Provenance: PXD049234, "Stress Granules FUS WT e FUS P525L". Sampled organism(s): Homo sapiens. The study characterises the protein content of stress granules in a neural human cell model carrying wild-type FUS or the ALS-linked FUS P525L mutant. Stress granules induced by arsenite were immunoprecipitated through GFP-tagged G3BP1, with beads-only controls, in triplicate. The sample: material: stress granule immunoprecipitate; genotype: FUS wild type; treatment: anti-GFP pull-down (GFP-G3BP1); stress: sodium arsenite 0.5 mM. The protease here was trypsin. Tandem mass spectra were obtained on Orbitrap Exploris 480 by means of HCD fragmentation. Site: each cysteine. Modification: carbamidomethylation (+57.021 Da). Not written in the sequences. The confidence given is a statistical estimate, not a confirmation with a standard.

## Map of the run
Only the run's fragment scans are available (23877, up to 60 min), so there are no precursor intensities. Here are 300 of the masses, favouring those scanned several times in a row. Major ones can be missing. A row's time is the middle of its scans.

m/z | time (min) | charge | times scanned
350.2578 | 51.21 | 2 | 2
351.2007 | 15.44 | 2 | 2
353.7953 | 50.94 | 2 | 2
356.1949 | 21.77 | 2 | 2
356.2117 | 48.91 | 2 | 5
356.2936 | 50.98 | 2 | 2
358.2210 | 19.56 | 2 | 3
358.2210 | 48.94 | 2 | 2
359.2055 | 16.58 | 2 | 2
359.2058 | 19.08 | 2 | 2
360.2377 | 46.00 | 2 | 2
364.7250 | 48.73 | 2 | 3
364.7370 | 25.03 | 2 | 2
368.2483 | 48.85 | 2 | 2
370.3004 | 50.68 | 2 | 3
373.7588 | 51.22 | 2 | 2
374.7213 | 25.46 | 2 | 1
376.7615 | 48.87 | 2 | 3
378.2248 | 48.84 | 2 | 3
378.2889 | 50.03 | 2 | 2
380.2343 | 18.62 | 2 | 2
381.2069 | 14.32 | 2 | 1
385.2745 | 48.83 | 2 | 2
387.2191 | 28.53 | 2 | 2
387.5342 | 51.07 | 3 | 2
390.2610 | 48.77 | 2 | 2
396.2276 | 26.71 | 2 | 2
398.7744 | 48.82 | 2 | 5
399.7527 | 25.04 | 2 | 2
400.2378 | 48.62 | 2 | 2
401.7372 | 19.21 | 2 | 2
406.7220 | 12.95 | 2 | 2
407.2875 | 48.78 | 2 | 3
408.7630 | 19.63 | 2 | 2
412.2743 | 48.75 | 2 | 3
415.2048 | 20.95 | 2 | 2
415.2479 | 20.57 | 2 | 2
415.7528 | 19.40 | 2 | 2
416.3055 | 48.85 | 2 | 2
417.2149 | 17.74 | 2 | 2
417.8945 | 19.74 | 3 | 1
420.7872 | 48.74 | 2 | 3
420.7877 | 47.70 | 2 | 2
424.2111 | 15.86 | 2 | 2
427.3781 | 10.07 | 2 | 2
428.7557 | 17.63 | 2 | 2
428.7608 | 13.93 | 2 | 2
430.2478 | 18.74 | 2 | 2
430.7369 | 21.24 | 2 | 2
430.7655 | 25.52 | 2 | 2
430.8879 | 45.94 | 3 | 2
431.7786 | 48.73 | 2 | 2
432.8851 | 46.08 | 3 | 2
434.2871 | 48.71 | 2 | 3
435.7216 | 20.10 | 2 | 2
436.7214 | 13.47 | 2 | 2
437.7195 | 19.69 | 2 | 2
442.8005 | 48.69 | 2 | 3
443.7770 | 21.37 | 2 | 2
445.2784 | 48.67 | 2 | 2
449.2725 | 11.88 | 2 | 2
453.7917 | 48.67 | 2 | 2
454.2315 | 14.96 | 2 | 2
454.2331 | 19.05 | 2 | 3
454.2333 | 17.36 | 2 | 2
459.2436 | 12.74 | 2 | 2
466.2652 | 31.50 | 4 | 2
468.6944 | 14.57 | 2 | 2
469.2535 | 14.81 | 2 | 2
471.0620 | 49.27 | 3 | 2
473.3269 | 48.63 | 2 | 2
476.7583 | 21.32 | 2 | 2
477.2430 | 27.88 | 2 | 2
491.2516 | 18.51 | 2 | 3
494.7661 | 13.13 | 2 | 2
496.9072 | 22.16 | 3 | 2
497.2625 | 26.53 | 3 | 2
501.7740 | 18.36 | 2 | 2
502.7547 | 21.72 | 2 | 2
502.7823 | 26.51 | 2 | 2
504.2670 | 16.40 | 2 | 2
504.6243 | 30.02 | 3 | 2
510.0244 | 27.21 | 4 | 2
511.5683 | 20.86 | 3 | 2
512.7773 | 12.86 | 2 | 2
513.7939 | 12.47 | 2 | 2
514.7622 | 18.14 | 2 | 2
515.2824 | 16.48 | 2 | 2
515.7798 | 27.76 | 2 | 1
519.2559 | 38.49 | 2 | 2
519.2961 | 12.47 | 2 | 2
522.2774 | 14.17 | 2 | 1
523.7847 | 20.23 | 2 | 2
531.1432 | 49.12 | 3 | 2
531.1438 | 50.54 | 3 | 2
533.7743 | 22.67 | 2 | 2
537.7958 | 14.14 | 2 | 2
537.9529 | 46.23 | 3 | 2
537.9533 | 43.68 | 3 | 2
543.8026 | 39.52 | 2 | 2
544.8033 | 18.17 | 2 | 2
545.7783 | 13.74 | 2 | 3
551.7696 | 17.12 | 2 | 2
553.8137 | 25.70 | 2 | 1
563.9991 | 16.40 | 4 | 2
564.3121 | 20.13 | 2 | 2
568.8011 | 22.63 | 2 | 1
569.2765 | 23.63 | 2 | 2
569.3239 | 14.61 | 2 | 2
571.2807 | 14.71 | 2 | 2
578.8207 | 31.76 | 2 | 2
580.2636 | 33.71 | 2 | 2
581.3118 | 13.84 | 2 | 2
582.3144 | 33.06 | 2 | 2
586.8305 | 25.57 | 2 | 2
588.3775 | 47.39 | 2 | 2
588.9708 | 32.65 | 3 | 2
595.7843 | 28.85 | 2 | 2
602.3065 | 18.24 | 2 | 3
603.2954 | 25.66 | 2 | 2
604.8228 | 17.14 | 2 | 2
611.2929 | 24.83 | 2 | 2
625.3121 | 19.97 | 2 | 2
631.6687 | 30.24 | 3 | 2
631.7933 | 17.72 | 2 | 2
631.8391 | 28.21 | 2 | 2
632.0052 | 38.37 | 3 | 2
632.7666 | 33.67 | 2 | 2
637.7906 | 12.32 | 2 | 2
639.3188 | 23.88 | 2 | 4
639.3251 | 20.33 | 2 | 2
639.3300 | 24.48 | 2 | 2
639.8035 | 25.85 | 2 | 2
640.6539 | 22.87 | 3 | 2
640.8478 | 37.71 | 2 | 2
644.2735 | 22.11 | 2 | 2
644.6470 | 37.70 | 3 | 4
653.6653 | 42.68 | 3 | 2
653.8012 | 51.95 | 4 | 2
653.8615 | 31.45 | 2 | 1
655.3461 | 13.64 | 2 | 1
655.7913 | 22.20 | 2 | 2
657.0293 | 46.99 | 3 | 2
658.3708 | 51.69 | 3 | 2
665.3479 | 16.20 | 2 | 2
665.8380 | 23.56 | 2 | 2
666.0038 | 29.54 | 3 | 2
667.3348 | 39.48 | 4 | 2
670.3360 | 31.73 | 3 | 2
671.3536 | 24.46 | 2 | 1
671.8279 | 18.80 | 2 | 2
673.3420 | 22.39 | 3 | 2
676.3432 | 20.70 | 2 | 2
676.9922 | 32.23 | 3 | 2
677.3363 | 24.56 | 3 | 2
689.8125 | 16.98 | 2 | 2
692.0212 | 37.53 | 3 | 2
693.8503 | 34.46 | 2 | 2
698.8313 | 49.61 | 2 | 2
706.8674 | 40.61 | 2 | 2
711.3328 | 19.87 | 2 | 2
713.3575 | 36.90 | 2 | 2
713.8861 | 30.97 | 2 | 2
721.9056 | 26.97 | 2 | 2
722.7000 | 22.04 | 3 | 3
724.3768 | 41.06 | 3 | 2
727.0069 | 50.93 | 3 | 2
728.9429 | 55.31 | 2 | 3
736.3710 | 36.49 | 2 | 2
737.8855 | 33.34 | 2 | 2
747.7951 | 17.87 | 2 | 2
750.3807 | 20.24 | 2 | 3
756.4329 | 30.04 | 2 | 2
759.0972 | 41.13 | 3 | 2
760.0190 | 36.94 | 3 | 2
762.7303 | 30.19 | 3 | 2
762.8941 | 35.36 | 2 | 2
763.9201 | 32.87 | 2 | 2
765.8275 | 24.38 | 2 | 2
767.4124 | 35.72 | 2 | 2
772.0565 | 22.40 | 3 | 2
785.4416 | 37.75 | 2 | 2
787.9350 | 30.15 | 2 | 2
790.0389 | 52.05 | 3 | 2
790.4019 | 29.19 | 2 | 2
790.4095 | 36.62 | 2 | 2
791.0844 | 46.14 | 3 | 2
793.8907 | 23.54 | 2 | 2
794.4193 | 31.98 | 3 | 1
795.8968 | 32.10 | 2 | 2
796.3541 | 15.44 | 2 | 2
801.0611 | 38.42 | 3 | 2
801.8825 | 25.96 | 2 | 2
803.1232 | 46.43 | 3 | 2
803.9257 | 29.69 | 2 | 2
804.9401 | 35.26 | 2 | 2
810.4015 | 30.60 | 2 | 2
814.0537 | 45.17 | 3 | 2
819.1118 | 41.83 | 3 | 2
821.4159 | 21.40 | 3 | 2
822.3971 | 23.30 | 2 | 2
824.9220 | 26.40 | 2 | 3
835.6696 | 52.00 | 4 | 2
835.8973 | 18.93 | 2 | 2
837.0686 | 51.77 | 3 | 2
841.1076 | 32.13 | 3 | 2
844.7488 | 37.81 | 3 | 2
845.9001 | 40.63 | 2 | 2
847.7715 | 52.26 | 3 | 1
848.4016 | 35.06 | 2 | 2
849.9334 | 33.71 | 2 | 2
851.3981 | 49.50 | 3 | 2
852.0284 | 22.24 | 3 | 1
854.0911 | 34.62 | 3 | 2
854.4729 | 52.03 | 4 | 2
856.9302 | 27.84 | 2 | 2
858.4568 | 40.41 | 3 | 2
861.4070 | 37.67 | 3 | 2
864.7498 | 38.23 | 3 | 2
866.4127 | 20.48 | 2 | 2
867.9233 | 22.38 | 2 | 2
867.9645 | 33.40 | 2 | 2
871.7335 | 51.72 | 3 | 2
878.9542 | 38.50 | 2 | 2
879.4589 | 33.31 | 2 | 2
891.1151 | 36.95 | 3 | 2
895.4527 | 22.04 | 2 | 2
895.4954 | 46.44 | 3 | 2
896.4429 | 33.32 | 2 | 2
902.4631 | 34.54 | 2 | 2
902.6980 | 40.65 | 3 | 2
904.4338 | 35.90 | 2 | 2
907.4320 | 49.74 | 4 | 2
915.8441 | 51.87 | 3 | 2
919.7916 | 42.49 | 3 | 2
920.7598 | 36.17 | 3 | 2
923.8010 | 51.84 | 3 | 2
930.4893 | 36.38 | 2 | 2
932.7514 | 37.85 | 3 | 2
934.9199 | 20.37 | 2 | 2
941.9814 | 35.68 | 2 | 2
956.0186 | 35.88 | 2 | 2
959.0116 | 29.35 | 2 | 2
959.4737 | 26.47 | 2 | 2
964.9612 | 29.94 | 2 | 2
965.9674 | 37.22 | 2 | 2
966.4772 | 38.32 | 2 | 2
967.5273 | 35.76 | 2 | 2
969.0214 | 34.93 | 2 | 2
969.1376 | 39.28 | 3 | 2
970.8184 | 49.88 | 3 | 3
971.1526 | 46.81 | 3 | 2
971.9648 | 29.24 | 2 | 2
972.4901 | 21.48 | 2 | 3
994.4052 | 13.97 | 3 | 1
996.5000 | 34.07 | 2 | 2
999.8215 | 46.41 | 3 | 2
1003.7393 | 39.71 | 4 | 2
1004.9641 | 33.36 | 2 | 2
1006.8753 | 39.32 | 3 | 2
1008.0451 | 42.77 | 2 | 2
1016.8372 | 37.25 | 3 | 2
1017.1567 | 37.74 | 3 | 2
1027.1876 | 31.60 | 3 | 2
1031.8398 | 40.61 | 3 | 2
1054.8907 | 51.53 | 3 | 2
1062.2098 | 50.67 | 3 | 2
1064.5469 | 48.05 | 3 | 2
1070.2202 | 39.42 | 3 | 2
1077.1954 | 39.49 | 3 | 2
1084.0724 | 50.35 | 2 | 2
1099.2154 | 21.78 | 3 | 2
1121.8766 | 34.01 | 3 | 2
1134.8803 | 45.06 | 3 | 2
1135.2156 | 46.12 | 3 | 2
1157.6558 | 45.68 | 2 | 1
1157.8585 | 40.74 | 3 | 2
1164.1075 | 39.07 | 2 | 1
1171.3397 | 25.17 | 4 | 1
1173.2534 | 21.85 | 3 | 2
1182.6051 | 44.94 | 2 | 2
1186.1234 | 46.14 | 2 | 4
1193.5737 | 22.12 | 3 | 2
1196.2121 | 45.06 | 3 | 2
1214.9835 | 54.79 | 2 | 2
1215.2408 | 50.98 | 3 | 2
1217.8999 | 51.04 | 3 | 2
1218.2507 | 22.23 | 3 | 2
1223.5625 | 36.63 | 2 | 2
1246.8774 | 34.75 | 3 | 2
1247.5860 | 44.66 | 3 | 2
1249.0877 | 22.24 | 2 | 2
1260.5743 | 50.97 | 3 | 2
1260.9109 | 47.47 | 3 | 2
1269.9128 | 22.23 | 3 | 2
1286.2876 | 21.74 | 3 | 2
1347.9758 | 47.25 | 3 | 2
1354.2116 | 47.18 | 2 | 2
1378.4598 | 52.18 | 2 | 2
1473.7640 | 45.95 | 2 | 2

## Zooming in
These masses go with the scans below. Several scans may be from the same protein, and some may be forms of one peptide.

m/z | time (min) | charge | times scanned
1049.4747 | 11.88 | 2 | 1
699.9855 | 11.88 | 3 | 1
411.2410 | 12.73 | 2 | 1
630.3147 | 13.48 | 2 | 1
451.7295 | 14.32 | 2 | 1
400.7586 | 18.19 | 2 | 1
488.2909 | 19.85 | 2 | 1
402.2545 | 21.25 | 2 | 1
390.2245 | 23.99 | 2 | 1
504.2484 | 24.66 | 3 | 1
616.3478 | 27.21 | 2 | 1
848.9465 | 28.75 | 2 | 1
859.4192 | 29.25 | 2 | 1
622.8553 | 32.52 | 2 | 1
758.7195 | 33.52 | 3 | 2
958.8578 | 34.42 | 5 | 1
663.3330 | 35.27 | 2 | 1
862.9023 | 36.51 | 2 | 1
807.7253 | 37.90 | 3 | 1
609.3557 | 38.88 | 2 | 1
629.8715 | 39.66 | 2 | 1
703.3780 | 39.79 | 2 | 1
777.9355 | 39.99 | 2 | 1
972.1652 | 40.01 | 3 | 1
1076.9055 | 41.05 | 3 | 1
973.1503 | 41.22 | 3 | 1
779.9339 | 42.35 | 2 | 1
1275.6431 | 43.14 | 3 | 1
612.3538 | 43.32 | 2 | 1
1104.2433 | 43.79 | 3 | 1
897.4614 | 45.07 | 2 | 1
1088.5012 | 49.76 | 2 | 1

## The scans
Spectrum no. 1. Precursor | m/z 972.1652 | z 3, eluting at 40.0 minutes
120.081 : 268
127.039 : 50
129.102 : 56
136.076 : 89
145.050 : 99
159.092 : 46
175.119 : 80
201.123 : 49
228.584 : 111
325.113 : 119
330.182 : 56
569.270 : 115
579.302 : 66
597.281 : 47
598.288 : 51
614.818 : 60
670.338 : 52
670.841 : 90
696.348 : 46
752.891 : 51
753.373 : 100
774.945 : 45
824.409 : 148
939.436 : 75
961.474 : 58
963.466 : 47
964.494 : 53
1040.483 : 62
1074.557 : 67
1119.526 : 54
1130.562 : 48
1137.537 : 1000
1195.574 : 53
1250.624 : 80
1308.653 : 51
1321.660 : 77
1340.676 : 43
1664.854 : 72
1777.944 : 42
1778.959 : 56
Candidates, best first:
* LSFPADGAEHGLLLTAALPTDAGVYVCR 90%
From: Obscurin-like protein 1 (OBSL1, O75147)
Annotation:
120.081 Imm-F
136.076 Imm-Y
175.119 y1
201.123 b2
330.182 b3-H2O
569.270 y10++
597.281 y4
598.288 b12++
696.348 y5
752.891 b15-H2O++
753.373 y6
824.409 y7
939.436 y8
1040.483 y9
1119.526 y10-H2O
1137.537 y10
1195.574 b12
1250.624 y11
1308.653 b13
1321.660 y12
1664.854 b17
1777.944 b18
1778.959 b18 isotope

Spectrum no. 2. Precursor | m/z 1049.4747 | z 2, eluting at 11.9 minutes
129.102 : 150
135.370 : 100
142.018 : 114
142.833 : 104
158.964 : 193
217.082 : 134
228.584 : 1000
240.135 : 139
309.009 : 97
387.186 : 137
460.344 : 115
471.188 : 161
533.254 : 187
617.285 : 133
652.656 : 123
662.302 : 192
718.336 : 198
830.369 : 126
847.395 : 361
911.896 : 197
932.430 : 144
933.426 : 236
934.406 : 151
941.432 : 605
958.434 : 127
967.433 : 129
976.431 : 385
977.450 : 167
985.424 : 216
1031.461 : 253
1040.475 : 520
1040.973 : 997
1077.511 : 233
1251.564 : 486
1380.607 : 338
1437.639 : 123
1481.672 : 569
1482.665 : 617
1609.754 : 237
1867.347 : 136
Candidates, best first:
* TDGSQKTESSTEGKEQEEK 99%
From: Matrin-3 (MATR3, P43243)
Annotation:
129.102 y1-H2O
217.082 b2
387.186 y3-H2O
471.188 b5-H2O
533.254 y4
617.285 b6
662.302 y5
718.336 b7
830.369 b8-NH3
847.395 b8
911.896 b17++
932.430 y17-H2O++
934.406 b9
941.432 y17++
958.434 y8-H2O
967.433 b18-H2O++
976.431 b18++
1040.475 prec-H2O++
1040.973 prec-NH3++
1077.511 y9
1251.564 y11
1380.607 y12
1481.672 y13
1482.665 y13 isotope
1609.754 y14

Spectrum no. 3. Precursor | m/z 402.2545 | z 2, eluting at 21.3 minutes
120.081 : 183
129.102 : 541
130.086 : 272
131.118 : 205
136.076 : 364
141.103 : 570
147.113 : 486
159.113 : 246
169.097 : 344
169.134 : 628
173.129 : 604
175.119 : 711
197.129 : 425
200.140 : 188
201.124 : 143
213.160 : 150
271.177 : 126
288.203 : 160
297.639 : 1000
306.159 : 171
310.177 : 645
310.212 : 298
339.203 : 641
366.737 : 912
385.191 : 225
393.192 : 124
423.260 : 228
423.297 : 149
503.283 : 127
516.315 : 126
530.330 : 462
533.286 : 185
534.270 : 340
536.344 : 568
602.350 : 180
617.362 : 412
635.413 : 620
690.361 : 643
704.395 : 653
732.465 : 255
Candidates, best first:
* APVIIYK 99%
From: Centrosomal protein of 70 kDa (CEP70, Q8NHQ1)
Annotation:
129.102 y1-H2O
130.086 y1-NH3
136.076 Imm-Y
141.103 a2
147.113 y1
169.097 b2
310.177 y2
310.212 int. PVI
366.737 y6++
423.260 y3
423.297 int. PVII
536.344 y4
635.413 y5
732.465 y6

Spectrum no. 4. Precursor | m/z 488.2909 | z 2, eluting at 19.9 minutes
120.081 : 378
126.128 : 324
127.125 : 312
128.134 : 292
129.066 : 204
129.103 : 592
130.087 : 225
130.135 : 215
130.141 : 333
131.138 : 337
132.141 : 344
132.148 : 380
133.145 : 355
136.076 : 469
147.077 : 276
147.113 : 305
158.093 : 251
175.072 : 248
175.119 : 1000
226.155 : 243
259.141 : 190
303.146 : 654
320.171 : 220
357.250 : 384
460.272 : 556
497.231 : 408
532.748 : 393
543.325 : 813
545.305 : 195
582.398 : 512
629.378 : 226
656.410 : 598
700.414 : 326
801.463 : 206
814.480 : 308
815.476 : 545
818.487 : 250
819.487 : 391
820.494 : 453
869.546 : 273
Candidates, best first:
* YRLPVATR 99%
From: TRPM8 channel-associated factor 1 (TCAF1, Q9Y4C2)
Annotation:
136.076 Imm-Y
158.093 y1-NH3
175.119 y1
259.141 y2-NH3
303.146 b2-NH3
320.171 b2
543.325 y5
629.378 b5
656.410 y6
700.414 b6
801.463 b7

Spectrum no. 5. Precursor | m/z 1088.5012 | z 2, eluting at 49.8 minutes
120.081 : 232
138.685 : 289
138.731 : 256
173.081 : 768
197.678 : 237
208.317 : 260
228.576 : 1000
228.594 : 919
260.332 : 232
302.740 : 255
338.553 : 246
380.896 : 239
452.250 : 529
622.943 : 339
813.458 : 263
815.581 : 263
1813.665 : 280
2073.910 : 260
Candidates, best first:
* M(+15.99)SDSWVPNSASGQDPGGRRR 35%
* anything else 65%
From: Fanconi anemia group A protein (FANCA, O15360), if the peptide is right
Annotation:
813.458 y7

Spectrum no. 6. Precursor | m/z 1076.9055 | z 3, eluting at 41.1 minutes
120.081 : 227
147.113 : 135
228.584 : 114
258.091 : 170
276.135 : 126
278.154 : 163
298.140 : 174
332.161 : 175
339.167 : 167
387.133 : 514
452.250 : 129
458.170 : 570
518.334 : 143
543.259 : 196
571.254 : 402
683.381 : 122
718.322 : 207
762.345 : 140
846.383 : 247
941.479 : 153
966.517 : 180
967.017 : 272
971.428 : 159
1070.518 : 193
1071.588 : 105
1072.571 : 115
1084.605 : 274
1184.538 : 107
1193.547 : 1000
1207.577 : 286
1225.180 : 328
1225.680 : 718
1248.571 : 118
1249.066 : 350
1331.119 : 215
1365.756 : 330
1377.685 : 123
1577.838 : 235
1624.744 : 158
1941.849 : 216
Candidates, best first:
* VYSAQGSSPPLPLPGTVPDPHTLAVETALWK 60%
* anything else 40%
From: 3'-5' exoribonuclease HELZ2 (HELZ2, Q9BYK8), if the peptide is right
Annotation:
147.113 y1
332.161 b3-H2O
452.250 int. PGTVP
518.334 int. PPLPL
683.381 y12++
762.345 b8-H2O
966.517 y18++
967.017 y18++ isotope
1070.518 b11-NH3
1071.588 y20++
1225.180 y23++
1225.680 y23++ isotope
1365.756 y12
1577.838 y14

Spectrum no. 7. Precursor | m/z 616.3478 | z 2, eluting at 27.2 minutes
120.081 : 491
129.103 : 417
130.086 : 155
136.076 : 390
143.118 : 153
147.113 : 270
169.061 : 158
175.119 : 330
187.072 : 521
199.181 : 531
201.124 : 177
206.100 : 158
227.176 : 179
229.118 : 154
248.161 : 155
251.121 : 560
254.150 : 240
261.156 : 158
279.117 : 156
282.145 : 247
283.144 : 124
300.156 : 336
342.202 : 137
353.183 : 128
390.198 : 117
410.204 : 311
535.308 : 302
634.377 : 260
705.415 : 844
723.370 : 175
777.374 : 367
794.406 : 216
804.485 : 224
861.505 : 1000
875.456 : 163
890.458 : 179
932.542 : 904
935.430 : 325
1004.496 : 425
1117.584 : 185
Candidates, best first:
* EGIAGVAVSSITK 99%
From: 3'-5' exoribonuclease HELZ2 (HELZ2, Q9BYK8)
Annotation:
129.103 y1-H2O
130.086 y1-NH3
147.113 y1
169.061 b2-H2O
187.072 b2
201.124 int. SI
248.161 y2
282.145 b3-H2O
300.156 b3
353.183 b4-H2O
410.204 b5-H2O
535.308 y5
634.377 y6
705.415 y7
804.485 y8
861.505 y9
932.542 y10

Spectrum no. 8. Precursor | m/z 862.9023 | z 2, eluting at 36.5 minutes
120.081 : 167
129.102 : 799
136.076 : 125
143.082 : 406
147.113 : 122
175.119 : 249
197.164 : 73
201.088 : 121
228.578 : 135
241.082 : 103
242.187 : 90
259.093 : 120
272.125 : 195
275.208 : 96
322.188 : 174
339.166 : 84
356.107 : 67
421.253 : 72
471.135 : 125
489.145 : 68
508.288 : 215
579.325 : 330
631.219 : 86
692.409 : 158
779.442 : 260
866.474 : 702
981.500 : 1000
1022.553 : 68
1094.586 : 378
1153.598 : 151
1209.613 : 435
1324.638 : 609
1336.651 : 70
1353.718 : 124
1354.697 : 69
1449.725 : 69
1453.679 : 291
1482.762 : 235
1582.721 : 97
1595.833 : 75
Candidates, best first:
* AAEEDDLDSSLASVFR 99%
From: Protein NYNRIN (NYNRIN, Q9P2P1)
Annotation:
120.081 Imm-F
143.082 b2
175.119 y1
201.088 int. AE
241.082 int. EE-H2O
259.093 int. EE
272.125 b3
322.188 y2
421.253 y3
489.145 int. EEDD
508.288 y4
579.325 y5
631.219 b6
692.409 y6
779.442 y7
866.474 y8
981.500 y9
1094.586 y10
1209.613 y11
1324.638 y12
1453.679 y13
1582.721 y14

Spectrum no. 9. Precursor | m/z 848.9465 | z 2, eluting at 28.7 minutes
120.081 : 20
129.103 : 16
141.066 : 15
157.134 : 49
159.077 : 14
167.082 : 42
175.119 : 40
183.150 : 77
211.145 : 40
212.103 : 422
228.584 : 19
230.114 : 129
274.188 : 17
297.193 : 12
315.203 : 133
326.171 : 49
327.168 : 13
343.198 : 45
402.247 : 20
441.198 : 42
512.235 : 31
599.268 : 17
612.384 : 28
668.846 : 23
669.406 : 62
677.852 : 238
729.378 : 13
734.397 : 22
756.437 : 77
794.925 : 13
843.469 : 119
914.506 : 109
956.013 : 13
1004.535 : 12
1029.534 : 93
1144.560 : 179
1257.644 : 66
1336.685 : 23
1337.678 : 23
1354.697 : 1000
Candidates, best first:
* ASAIPLDDASSGPIQVR 99%
From: 3'-5' exoribonuclease HELZ2 (HELZ2, Q9BYK8)
Annotation:
141.066 b2-H2O
159.077 b2
175.119 y1
183.150 int. IP-CO
211.145 int. IP
212.103 b3-H2O
230.114 b3
274.188 y2
315.203 a4
326.171 int. PLD
343.198 b4
402.247 y3
441.198 int. PLDD
512.235 int. PLDDA
599.268 int. PLDDAS
612.384 y5
668.846 y13-H2O++
669.406 y6
677.852 y13++
734.397 y14++
756.437 y7
843.469 y8
914.506 y9
1029.534 y10
1144.560 y11
1257.644 y12
1336.685 y13-H2O
1337.678 y13-NH3
1354.697 y13

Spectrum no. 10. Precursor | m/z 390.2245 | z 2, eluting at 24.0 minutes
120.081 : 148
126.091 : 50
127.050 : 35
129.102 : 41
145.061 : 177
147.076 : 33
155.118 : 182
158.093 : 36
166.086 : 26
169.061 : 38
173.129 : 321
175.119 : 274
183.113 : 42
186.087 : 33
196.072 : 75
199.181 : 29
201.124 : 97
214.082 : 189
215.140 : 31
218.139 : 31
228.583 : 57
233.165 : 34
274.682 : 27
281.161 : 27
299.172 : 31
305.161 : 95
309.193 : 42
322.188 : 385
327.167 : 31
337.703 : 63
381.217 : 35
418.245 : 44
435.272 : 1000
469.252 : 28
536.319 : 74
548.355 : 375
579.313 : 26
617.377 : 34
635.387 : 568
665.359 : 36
Candidates, best first:
* GSSLLFR 98%
From: Mitochondrial carrier homolog 1 (MTCH1, Q9NZJ7) (or a close relative)
Annotation:
120.081 Imm-F
127.050 b2-H2O
145.061 b2
158.093 y1-NH3
173.129 int. SL-CO
175.119 y1
183.113 int. SL-H2O
201.124 int. SL
214.082 b3-H2O
274.682 y4++
305.161 y2-NH3
309.193 y5-H2O++
322.188 y2
327.167 b4-H2O
381.217 prec-H2O++
418.245 y3-NH3
435.272 y3
548.355 y4
617.377 y5-H2O
635.387 y5

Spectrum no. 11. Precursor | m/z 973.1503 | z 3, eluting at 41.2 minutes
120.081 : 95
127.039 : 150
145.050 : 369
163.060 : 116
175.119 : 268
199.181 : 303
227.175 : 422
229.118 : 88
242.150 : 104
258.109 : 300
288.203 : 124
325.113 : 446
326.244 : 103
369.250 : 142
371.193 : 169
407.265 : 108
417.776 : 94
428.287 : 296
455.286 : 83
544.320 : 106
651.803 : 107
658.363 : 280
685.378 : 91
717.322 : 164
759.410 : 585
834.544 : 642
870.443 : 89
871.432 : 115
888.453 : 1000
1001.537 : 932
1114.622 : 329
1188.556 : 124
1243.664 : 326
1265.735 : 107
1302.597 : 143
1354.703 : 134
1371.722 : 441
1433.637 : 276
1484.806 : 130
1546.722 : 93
Candidates, best first:
* LLVEETSCQQNMIQELIETNQQLR 99%
From: Centrosomal protein of 70 kDa (CEP70, Q8NHQ1)
Annotation:
175.119 y1
199.181 a2
227.175 b2
229.118 int. VE
242.150 int. IQ
258.109 int. QE
288.203 y2
326.244 b3
371.193 int. IQE
455.286 b4
544.320 y4
658.363 y5
685.378 b6
759.410 y6
870.443 y7-H2O
871.432 y7-NH3
888.453 y7
1001.537 y8
1114.622 y9
1188.556 b10
1243.664 y10
1302.597 b11
1354.703 y11-NH3
1371.722 y11
1433.637 b12
1484.806 y12
1546.722 b13
Looks chimeric with: LIAALSTPSQQVQESVASCLPPLVPAIK/3 at m/z 973.21, with b4 369.250, y4 428.287, y8 834.544, y12 1265.735

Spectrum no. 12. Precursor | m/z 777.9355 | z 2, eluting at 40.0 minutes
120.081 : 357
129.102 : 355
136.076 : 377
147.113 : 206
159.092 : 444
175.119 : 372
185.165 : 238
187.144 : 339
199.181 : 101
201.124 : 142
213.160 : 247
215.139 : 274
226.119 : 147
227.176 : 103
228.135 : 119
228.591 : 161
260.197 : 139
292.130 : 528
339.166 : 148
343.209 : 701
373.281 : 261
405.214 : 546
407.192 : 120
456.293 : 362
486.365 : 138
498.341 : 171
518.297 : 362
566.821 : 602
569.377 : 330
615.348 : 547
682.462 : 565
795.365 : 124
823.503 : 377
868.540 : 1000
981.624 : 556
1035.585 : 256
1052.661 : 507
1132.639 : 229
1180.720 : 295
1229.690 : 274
Candidates, best first:
* ASSEQALWLLLPAR 99%
From: 3'-5' exoribonuclease HELZ2 (HELZ2, Q9BYK8)
Annotation:
159.092 Imm-W
175.119 y1
343.209 y3
456.293 y4
569.377 y5
682.462 y6
868.540 y7
981.624 y8
1052.661 y9
1180.720 y10

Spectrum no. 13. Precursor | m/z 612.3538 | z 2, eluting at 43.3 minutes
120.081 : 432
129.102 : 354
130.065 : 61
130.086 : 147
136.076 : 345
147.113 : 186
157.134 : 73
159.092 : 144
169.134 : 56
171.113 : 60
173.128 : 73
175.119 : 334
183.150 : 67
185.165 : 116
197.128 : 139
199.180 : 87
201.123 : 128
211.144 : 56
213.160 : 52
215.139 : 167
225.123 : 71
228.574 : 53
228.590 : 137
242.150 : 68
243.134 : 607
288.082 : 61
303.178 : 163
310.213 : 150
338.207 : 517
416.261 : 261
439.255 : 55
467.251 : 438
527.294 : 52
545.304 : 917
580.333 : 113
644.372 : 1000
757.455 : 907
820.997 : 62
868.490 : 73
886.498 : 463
Candidates, best first:
* (-17.03)-QLLELVELQR 99%
From: 3'-5' exoribonuclease HELZ2 (HELZ2, Q9BYK8)
Annotation:
175.119 y1
185.165 int. LV-CO
197.128 a2
213.160 int. LV
215.139 int. LE-CO
225.123 b2
242.150 int. LQ
243.134 int. LE
303.178 y2
310.213 a3
338.207 b3
416.261 y3
439.255 a4
467.251 b4
527.294 y4-H2O
545.304 y4
580.333 b5
644.372 y5
757.455 y6
868.490 y7-H2O
886.498 y7

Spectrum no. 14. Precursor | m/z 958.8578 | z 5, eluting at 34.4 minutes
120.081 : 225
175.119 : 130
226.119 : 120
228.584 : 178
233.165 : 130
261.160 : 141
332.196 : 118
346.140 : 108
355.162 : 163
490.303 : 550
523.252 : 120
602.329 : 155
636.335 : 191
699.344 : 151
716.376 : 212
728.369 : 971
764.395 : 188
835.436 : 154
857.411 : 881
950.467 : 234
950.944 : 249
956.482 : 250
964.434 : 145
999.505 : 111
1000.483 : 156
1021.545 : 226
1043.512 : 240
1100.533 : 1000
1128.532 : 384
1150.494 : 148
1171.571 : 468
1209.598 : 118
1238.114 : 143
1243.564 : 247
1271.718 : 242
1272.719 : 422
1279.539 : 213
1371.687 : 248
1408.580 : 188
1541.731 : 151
Candidates, best first: unidentified

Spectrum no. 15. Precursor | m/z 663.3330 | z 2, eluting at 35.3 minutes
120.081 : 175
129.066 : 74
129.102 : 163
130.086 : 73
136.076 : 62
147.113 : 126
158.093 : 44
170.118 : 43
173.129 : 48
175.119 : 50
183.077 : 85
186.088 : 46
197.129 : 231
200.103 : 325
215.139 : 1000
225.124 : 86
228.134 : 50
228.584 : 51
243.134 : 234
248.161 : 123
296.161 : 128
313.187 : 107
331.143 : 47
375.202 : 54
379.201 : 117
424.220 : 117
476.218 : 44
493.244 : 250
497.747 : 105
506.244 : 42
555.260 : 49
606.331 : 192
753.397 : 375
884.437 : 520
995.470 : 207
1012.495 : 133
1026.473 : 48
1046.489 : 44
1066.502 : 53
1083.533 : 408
Candidates, best first:
* EIAQMFLNMTK 99%
From: DNA topoisomerase 3-beta-1 (TOP3B, O95985)
Annotation:
120.081 Imm-F
129.102 y1-H2O
130.086 y1-NH3
147.113 y1
200.103 int. AQ
215.139 a2
225.124 b2-H2O
228.134 int. LN
243.134 b2
248.161 y2
296.161 b3-H2O
313.187 int. IAQ
331.143 int. AQM
375.202 int. FLN
379.201 y3
424.220 b4-H2O
476.218 y4-NH3
493.244 y4
497.747 y8-H2O++
506.244 int. MFLN
555.260 b5-H2O
606.331 y5
753.397 y6
884.437 y7
995.470 y8-NH3
1012.495 y8
1066.502 y9-NH3
1083.533 y9

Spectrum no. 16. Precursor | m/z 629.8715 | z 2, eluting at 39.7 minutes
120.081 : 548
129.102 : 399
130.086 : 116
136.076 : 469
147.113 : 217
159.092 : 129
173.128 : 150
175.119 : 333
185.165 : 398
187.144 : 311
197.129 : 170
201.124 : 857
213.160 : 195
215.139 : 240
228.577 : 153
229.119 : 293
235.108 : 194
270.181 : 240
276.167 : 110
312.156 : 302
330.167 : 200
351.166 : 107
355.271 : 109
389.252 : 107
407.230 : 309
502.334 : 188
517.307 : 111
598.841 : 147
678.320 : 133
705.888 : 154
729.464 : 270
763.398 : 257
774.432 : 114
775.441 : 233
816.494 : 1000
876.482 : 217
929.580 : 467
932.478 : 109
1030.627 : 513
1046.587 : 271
Candidates, best first:
* DLTLSNLLLTR 99%
From: Serine/threonine-protein kinase PLK4 (PLK4, O00444)
Annotation:
175.119 y1
187.144 int. LT-CO
197.129 int. LT-H2O
201.124 a2
215.139 int. LT
229.119 b2
276.167 y2
312.156 b3-H2O
330.167 b3
389.252 y3
502.334 y4
729.464 y6
816.494 y7
929.580 y8
1030.627 y9

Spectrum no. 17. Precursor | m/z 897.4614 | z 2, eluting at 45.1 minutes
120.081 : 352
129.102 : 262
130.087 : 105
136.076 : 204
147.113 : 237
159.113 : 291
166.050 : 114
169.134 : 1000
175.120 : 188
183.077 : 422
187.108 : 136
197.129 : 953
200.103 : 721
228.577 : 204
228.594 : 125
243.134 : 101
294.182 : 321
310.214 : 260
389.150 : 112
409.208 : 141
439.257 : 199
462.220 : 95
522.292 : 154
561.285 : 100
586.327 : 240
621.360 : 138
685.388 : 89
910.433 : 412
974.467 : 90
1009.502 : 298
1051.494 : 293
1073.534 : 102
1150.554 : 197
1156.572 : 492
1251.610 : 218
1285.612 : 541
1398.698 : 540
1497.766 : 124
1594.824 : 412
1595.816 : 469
Candidates, best first:
* AQPVIEFVCEVLDFK 99%
From: Protein argonaute-2 (AGO2, Q9UKV8)
Annotation:
120.081 Imm-F
129.102 y1-H2O
130.087 y1-NH3
147.113 y1
169.134 int. PV-CO
183.077 b2-NH3
197.129 int. PV
200.103 b2
243.134 int. IE
294.182 y2
310.214 int. PVI
389.150 int. VCE
409.208 y3
439.257 int. PVIE
522.292 y4
586.327 int. PVIEF
621.360 y5
685.388 int. PVIEFV
910.433 y7
1009.502 y8
1156.572 y9
1285.612 y10
1398.698 y11
1497.766 y12
1594.824 y13
1595.816 y13 isotope

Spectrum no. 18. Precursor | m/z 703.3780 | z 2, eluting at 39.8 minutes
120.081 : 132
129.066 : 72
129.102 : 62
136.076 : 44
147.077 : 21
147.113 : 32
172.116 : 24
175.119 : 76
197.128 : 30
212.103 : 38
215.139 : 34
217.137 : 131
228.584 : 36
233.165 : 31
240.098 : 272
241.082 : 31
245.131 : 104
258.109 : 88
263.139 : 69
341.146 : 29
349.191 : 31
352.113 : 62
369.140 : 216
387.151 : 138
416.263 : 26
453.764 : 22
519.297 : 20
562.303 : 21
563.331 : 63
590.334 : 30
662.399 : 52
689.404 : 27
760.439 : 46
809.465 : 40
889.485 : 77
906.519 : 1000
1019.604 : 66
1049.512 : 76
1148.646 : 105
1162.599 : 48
Candidates, best first:
* EQEIPFVFALGR 99%
From: Selenocysteine insertion sequence-binding protein 2-like (SECISBP2L, Q93073)
Annotation:
120.081 Imm-F
175.119 y1
240.098 b2-H2O
241.082 b2-NH3
258.109 b2
369.140 b3-H2O
387.151 b3
416.263 y4
453.764 y8++
562.303 int. PFVFA
563.331 y5
662.399 y6
809.465 y7
889.485 y8-NH3
906.519 y8
1019.604 y9
1148.646 y10
Looks chimeric with: MLLCEAVAAVMAK/2 at m/z 703.86, with y1 147.113, b2 245.131, y3 349.191, y5 519.297, y6 590.334, y7 689.404, y8 760.439, y10 1049.512, y11 1162.599

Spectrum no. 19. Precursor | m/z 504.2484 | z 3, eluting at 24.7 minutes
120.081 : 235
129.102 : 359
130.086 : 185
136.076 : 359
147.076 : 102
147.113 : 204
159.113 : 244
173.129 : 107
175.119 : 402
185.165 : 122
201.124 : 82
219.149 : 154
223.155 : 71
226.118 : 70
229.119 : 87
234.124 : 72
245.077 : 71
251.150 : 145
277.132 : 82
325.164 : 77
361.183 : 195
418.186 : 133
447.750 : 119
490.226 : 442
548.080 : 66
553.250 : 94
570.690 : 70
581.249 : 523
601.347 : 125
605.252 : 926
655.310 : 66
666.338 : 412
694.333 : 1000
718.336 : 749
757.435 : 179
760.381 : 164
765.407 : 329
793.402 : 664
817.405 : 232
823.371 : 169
Candidates, best first:
* RCTYLVLDEADR 99%
From: Probable ATP-dependent RNA helicase DDX17 (DDX17, Q92841)
Annotation:
136.076 Imm-Y
175.119 y1
201.124 int. LD-CO
229.119 int. LD
245.077 int. DE
361.183 y3
418.186 b3
490.226 y4
581.249 b4
605.252 y5
666.338 a5
694.333 b5
718.336 y6
765.407 a6
793.402 b6
817.405 y7

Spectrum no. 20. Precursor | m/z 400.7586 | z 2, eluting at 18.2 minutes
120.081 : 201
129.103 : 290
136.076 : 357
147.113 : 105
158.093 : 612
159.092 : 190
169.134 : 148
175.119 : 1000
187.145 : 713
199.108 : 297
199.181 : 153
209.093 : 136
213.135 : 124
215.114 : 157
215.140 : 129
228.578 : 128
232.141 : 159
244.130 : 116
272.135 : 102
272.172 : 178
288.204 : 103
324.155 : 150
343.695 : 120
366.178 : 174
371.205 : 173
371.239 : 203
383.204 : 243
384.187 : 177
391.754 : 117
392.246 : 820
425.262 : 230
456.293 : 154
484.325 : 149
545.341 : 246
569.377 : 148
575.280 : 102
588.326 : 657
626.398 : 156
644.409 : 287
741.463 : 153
Candidates, best first:
* RVLSLGR 99%
From: E3 ubiquitin-protein ligase TRIM56 (TRIM56, Q9BRZ2)
Annotation:
158.093 y1-NH3
175.119 y1
215.114 y2-NH3
232.141 y2
391.754 prec-H2O++
392.246 prec-NH3++
456.293 b4
545.341 y5
569.377 b5
626.398 b6
644.409 y6

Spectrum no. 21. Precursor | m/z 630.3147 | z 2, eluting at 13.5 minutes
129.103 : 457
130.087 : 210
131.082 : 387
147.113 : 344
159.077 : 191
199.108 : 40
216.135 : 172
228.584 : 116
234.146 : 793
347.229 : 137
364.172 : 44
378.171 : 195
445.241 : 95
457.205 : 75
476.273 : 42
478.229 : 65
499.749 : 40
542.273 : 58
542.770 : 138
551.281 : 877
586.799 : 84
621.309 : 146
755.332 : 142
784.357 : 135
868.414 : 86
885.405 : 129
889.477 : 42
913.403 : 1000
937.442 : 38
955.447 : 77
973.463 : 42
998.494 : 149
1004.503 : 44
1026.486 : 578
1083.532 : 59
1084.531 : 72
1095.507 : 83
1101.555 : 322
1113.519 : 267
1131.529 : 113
Candidates, best first:
* SAPDRQEEISK 99%
From: Protein argonaute-2 (AGO2, Q9UKV8)
Annotation:
129.103 y1-H2O
130.087 y1-NH3
131.082 a2
147.113 y1
159.077 b2
216.135 y2-H2O
234.146 y2
347.229 y3
445.241 y7++
457.205 b8++
476.273 y4
542.273 y9-H2O++
542.770 y9-NH3++
551.281 y9++
586.799 y10++
621.309 prec-H2O++
755.332 int. PDRQEE
784.357 b7
885.405 a8
889.477 y7
913.403 b8
998.494 a9
1004.503 y8
1026.486 b9
1084.531 y9-NH3
1095.507 b10-H2O
1101.555 y9
1113.519 b10

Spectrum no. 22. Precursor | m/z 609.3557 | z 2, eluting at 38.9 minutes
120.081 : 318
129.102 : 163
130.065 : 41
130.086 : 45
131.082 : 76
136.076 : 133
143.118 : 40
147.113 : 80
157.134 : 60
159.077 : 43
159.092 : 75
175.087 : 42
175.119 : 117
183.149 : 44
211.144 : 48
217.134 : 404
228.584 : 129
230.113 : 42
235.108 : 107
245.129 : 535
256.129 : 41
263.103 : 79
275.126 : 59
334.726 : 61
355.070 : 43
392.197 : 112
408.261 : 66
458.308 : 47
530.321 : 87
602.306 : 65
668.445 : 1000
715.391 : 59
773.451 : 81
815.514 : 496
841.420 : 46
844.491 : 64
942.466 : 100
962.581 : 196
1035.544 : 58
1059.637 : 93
Candidates, best first:
* SAPFFPIIIGR 99%
From: Serine/threonine-protein kinase PLK4 (PLK4, O00444)
Annotation:
120.081 Imm-F
131.082 a2
159.077 b2
175.119 y1
183.149 int. PI-CO
211.144 int. PI
217.134 int. PF-CO
245.129 int. PF
256.129 b3
334.726 y6++
392.197 int. PFF
408.261 y7++
458.308 y4
530.321 y9++
668.445 y6
815.514 y7
962.581 y8
1059.637 y9

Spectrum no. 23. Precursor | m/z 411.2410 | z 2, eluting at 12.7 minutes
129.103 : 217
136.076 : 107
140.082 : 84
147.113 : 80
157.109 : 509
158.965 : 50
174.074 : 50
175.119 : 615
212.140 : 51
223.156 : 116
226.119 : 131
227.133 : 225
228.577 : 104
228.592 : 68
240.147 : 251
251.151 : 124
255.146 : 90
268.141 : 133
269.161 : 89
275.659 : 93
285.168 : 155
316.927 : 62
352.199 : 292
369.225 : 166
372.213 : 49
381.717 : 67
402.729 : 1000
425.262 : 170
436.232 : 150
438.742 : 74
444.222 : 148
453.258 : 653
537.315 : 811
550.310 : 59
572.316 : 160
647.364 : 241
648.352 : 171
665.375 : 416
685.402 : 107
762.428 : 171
Candidates, best first:
* RQPAPPR 99%
From: Large ribosomal subunit protein eL21 (RPL21, P46778)
Annotation:
157.109 y1-H2O
175.119 y1
226.119 int. QP
227.133 b4++
255.146 y2-NH3
268.141 b2-NH3
269.161 y5++
275.659 b5++
285.168 b2
352.199 y3-NH3
369.225 y3
402.729 prec-NH3++
425.262 a4
436.232 b4-NH3
453.258 b4
537.315 y5
550.310 b5
647.364 b6
648.352 y6-NH3
665.375 y6

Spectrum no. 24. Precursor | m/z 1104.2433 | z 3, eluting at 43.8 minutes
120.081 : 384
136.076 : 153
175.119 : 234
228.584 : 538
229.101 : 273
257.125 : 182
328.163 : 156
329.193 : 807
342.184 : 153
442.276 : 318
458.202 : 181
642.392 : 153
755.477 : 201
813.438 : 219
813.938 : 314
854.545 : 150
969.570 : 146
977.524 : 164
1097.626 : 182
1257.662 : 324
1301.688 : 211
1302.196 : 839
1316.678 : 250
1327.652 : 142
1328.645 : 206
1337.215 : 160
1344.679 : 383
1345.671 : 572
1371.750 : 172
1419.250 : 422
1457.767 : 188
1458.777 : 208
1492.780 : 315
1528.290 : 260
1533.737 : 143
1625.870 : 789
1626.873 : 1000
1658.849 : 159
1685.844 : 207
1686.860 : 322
Candidates, best first:
* QGAAFYAPGREPVPMLPASLCQDVLSLLPGR 99%
From: 3'-5' exoribonuclease HELZ2 (HELZ2, Q9BYK8)
Annotation:
120.081 Imm-F
136.076 Imm-Y
175.119 y1
229.101 int. PM
257.125 b3
328.163 b4
329.193 y3
342.184 int. PML
442.276 y4
458.202 b5-NH3
642.392 y6
755.477 y7
813.438 y15++
813.938 y15++ isotope
854.545 y8
969.570 y9
1097.626 y10
1257.662 y11
1301.688 y24++
1316.678 a13
1327.652 b13-NH3
1328.645 b13-NH3 isotope
1337.215 y25++
1344.679 b13
1345.671 b13 isotope
1457.767 y13
1458.777 y13 isotope
1625.870 y15
1626.873 y15 isotope
1685.844 b16
1686.860 b16 isotope

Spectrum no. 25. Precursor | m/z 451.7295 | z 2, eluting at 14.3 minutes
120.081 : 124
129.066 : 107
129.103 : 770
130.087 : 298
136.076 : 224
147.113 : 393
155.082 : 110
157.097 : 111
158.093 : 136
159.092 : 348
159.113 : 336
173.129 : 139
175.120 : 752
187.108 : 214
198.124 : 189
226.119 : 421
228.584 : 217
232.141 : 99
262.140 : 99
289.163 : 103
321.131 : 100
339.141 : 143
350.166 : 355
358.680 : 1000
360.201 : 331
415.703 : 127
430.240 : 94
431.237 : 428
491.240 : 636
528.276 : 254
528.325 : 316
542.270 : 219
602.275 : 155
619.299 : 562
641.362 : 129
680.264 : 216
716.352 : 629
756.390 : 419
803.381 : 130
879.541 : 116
Candidates, best first:
* VSPQMANR 99%
From: RNA 3'-terminal phosphate cyclase-like protein (RCL1, Q9Y2P8)
Annotation:
158.093 y1-NH3
159.113 a2
175.120 y1
187.108 b2
198.124 int. PQ-CO
226.119 int. PQ
289.163 y2
350.166 y6-NH3++
358.680 y6++
360.201 y3
491.240 y4
602.275 y5-NH3
619.299 y5
716.352 y6
803.381 y7

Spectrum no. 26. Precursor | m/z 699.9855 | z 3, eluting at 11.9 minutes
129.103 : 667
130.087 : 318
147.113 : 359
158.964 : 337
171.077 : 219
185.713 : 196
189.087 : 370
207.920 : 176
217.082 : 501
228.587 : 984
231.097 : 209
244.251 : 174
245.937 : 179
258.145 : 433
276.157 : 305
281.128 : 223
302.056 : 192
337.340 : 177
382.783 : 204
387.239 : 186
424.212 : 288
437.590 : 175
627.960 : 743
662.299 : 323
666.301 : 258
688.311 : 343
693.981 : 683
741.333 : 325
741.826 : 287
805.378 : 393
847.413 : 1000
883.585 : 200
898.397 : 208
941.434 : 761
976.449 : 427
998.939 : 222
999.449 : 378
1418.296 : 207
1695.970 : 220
Same neutral mass as scan 2, in a different charge state and at about the same time. The peaks in common include scan 2's b2, y5 and y17++.
Candidates, best first:
* TDGSQKTESSTEGKEQEEK 99%
From: Matrin-3 (MATR3, P43243)
Annotation:
129.103 y1-H2O
130.087 y1-NH3
147.113 y1
189.087 a2
217.082 b2
231.097 int. TE
258.145 y2-H2O
276.157 y2
424.212 y7++
627.960 y17+++
662.299 y5
666.301 y18+++
693.981 prec-H2O+++
741.333 y13++
805.378 y14++
847.413 y7
941.434 y17++
976.449 y8
998.939 y18++
999.449 y18++ isotope

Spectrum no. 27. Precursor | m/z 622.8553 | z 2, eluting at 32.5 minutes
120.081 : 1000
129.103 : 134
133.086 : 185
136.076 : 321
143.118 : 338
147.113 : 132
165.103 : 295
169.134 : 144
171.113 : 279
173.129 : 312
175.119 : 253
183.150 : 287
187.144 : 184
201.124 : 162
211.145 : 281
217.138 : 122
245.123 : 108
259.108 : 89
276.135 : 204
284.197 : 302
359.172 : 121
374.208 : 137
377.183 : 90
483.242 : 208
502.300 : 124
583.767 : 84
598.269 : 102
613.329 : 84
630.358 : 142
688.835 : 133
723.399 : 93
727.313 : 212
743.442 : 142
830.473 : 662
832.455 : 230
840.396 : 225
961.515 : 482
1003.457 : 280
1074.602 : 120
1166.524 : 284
Candidates, best first:
* GLLMSLQNQLK 99%
From: Centrosomal protein of 70 kDa (CEP70, Q8NHQ1)
Annotation:
129.103 y1-H2O
143.118 a2
147.113 y1
171.113 b2
284.197 b3
502.300 y4
613.329 y5-NH3
630.358 y5
743.442 y6
830.473 y7
961.515 y8
1074.602 y9

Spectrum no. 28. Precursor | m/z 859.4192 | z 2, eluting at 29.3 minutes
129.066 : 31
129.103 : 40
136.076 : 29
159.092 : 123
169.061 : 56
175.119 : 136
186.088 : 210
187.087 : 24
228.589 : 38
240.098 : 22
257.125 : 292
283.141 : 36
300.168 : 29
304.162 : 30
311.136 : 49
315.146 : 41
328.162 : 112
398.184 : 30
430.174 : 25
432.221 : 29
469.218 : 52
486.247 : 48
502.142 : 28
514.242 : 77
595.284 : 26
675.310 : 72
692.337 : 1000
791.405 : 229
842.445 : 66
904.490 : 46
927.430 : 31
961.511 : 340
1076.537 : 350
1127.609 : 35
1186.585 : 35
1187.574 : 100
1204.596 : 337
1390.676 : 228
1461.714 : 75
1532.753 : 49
Candidates, best first:
* GQAAWQDGLVPYQER 99%
From: 3'-5' exoribonuclease HELZ2 (HELZ2, Q9BYK8)
Annotation:
136.076 Imm-Y
159.092 Imm-W
169.061 b2-NH3
175.119 y1
186.088 b2
240.098 b3-NH3
257.125 b3
300.168 a4
304.162 y2
311.136 b4-NH3
315.146 int. WQ
328.162 b4
430.174 int. WQD
432.221 y3
486.247 a5
514.242 b5
595.284 y4
675.310 y5-NH3
692.337 y5
791.405 y6
904.490 y7
927.430 b9
961.511 y8
1076.537 y9
1186.585 y10-H2O
1187.574 y10-NH3
1204.596 y10
1390.676 y11
1461.714 y12
1532.753 y13

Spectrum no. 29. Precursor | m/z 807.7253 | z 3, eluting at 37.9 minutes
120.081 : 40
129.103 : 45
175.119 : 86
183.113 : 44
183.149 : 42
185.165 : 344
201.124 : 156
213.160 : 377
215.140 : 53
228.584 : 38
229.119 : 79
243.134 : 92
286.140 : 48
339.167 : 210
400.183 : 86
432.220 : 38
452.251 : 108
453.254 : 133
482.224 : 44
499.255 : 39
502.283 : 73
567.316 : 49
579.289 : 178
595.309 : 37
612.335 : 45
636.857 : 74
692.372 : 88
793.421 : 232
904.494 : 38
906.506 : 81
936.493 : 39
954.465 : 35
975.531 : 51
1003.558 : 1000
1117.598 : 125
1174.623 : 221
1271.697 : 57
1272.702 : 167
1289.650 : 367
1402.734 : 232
Candidates, best first:
* DIDGLCQAFSLQHALAQSYQR 60%
* anything else 40%
From: 3'-5' exoribonuclease HELZ2 (HELZ2, Q9BYK8), if the peptide is right
Annotation:
120.081 Imm-F
175.119 y1
201.124 a2
229.119 b2
692.372 y12-H2O++
936.493 y8
954.465 y16++

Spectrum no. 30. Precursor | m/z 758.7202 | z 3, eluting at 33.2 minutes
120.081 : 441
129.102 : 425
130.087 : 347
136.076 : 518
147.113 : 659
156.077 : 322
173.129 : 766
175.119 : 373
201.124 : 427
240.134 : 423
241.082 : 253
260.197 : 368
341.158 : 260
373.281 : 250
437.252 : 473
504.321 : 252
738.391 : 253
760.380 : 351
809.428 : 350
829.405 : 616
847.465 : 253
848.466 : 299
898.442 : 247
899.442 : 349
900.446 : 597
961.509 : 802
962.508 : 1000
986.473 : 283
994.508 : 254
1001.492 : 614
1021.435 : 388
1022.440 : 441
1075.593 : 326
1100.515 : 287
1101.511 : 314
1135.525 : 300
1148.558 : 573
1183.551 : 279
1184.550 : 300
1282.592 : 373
Candidates, best first: none found

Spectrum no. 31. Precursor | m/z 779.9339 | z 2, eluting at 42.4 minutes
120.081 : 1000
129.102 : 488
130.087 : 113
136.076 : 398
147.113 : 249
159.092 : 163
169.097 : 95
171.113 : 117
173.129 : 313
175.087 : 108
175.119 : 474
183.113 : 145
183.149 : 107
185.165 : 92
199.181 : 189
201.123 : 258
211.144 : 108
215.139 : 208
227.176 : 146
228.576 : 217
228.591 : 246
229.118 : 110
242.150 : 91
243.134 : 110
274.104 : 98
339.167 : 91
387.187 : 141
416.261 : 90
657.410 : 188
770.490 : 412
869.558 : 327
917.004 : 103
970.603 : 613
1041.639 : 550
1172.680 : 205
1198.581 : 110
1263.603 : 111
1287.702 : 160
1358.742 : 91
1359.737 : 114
Candidates, best first:
* LSADMATVLQLLQR 99%
From: Voltage-gated inwardly rectifying potassium channel KCNH2 (KCNH2, Q12809)
Annotation:
173.129 a2
175.119 y1
183.113 b2-H2O
199.181 int. LL-CO
201.123 b2
227.176 int. LL
242.150 int. LQ
274.104 int. SAD
387.187 b4
416.261 y3
657.410 y5
770.490 y6
869.558 y7
970.603 y8
1041.639 y9
1172.680 y10
1287.702 y11
1358.742 y12
1359.737 y12 isotope

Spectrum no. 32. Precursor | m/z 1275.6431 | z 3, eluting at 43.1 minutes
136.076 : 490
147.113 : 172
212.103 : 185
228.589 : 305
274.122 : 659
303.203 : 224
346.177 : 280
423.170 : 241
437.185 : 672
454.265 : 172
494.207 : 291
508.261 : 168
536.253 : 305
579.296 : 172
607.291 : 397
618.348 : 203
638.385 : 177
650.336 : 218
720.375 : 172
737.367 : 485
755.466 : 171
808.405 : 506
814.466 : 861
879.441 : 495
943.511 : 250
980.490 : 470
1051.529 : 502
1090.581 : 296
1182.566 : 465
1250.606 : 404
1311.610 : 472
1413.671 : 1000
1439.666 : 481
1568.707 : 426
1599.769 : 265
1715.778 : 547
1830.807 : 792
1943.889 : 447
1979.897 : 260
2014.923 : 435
Candidates, best first:
* TLSGLLAVGGIDTSIEPNLTSDASVYCFEPVSEVGVK 90%
From: TRPM8 channel-associated factor 1 (TCAF1, Q9Y4C2)
Annotation:
136.076 Imm-Y
147.113 y1
303.203 y3
423.170 int. VYC
454.265 b5-H2O
618.348 y6
638.385 b7-H2O
755.466 b8
814.466 y8
943.511 y9
1090.581 y10
1250.606 y11
1413.671 y12
1599.769 y14
Looks chimeric with: LCYVALDFEQEMATAASSSSLEK/2 at m/z 1275.59, with b2 274.122, b3 437.185, b4 536.253, b5 607.291, y6 650.336, b6 720.375, y7 737.367, y8 808.405, y9 879.441, y10 980.490, y11 1051.529, y12 1182.566, y13 1311.610, y14 1439.666, y15 1568.707, y16 1715.778, y17 1830.807, y18 1943.889, y19 2014.923

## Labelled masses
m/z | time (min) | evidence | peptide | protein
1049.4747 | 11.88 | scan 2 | TDGSQKTESSTEGKEQEEK | MATR3
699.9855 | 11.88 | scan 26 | TDGSQKTESSTEGKEQEEK | MATR3
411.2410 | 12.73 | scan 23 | RQPAPPR | RPL21
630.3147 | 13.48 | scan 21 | SAPDRQEEISK | AGO2
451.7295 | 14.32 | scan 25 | VSPQMANR | RCL1
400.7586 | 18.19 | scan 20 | RVLSLGR | TRIM56
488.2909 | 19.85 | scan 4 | YRLPVATR | TCAF1
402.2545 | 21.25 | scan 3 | APVIIYK | CEP70
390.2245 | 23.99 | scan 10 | GSSLLFR | MTCH1 (or a close relative)
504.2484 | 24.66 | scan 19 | RCTYLVLDEADR | DDX17
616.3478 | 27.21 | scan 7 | EGIAGVAVSSITK | HELZ2
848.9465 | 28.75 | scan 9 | ASAIPLDDASSGPIQVR | HELZ2
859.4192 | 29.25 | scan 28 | GQAAWQDGLVPYQER | HELZ2
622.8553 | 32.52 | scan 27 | GLLMSLQNQLK | CEP70
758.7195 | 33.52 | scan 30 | not assigned | -
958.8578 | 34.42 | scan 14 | not assigned | -
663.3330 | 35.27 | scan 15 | EIAQMFLNMTK | TOP3B
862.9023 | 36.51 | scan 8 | AAEEDDLDSSLASVFR | NYNRIN
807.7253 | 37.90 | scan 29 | DIDGLCQAFSLQHALAQSYQR (uncertain) | HELZ2, if the peptide is right
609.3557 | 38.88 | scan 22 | SAPFFPIIIGR | PLK4
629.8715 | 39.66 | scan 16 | DLTLSNLLLTR | PLK4
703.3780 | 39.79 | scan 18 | EQEIPFVFALGR | SECISBP2L
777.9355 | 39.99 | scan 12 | ASSEQALWLLLPAR | HELZ2
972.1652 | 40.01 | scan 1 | LSFPADGAEHGLLLTAALPTDAGVYVCR | OBSL1
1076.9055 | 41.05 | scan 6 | VYSAQGSSPPLPLPGTVPDPHTLAVETALWK (uncertain) | HELZ2, if the peptide is right
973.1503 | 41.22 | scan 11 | LLVEETSCQQNMIQELIETNQQLR | CEP70
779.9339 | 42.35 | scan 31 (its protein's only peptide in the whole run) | LSADMATVLQLLQR | KCNH2 (rests on one peptide)
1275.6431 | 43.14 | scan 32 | TLSGLLAVGGIDTSIEPNLTSDASVYCFEPVSEVGVK | TCAF1
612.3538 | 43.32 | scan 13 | (-17.03)-QLLELVELQR | HELZ2
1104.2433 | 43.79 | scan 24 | QGAAFYAPGREPVPMLPASLCQDVLSLLPGR | HELZ2
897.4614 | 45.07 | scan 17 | AQPVIEFVCEVLDFK | AGO2
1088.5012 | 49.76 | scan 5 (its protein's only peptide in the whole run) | M(+15.99)SDSWVPNSASGQDPGGRRR (only a guess) | FANCA, if the peptide is right (rests on one peptide)

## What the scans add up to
- Scans 3, 11 and 27: 3 peptides of Centrosomal protein of 70 kDa (CEP70, Q8NHQ1). These scans cover residues 72-95, 257-267 and 364-370 of its 597 residues.
- Scans 4 and 32: 2 peptides of TRPM8 channel-associated factor 1 (TCAF1, Q9Y4C2). These scans cover residues 309-345 and 472-479 of its 921 residues.
- Scans 7, 9, 12, 13, 24 and 28: 6 peptides of 3'-5' exoribonuclease HELZ2 (HELZ2, Q9BYK8). These scans cover residues 373-387, 686-699, 1389-1405, 1639-1669, 2077-2086 and 2785-2797 of its 2896 residues. Scans 6 and 29 may belong here too.
- Scans 16 and 22: 2 peptides of Serine/threonine-protein kinase PLK4 (PLK4, O00444). These scans cover residues 136-146 and 795-805 of its 970 residues.
- Scans 17 and 21: 2 peptides of Protein argonaute-2 (AGO2, Q9UKV8). These scans cover residues 227-241 and 371-381 of its 859 residues.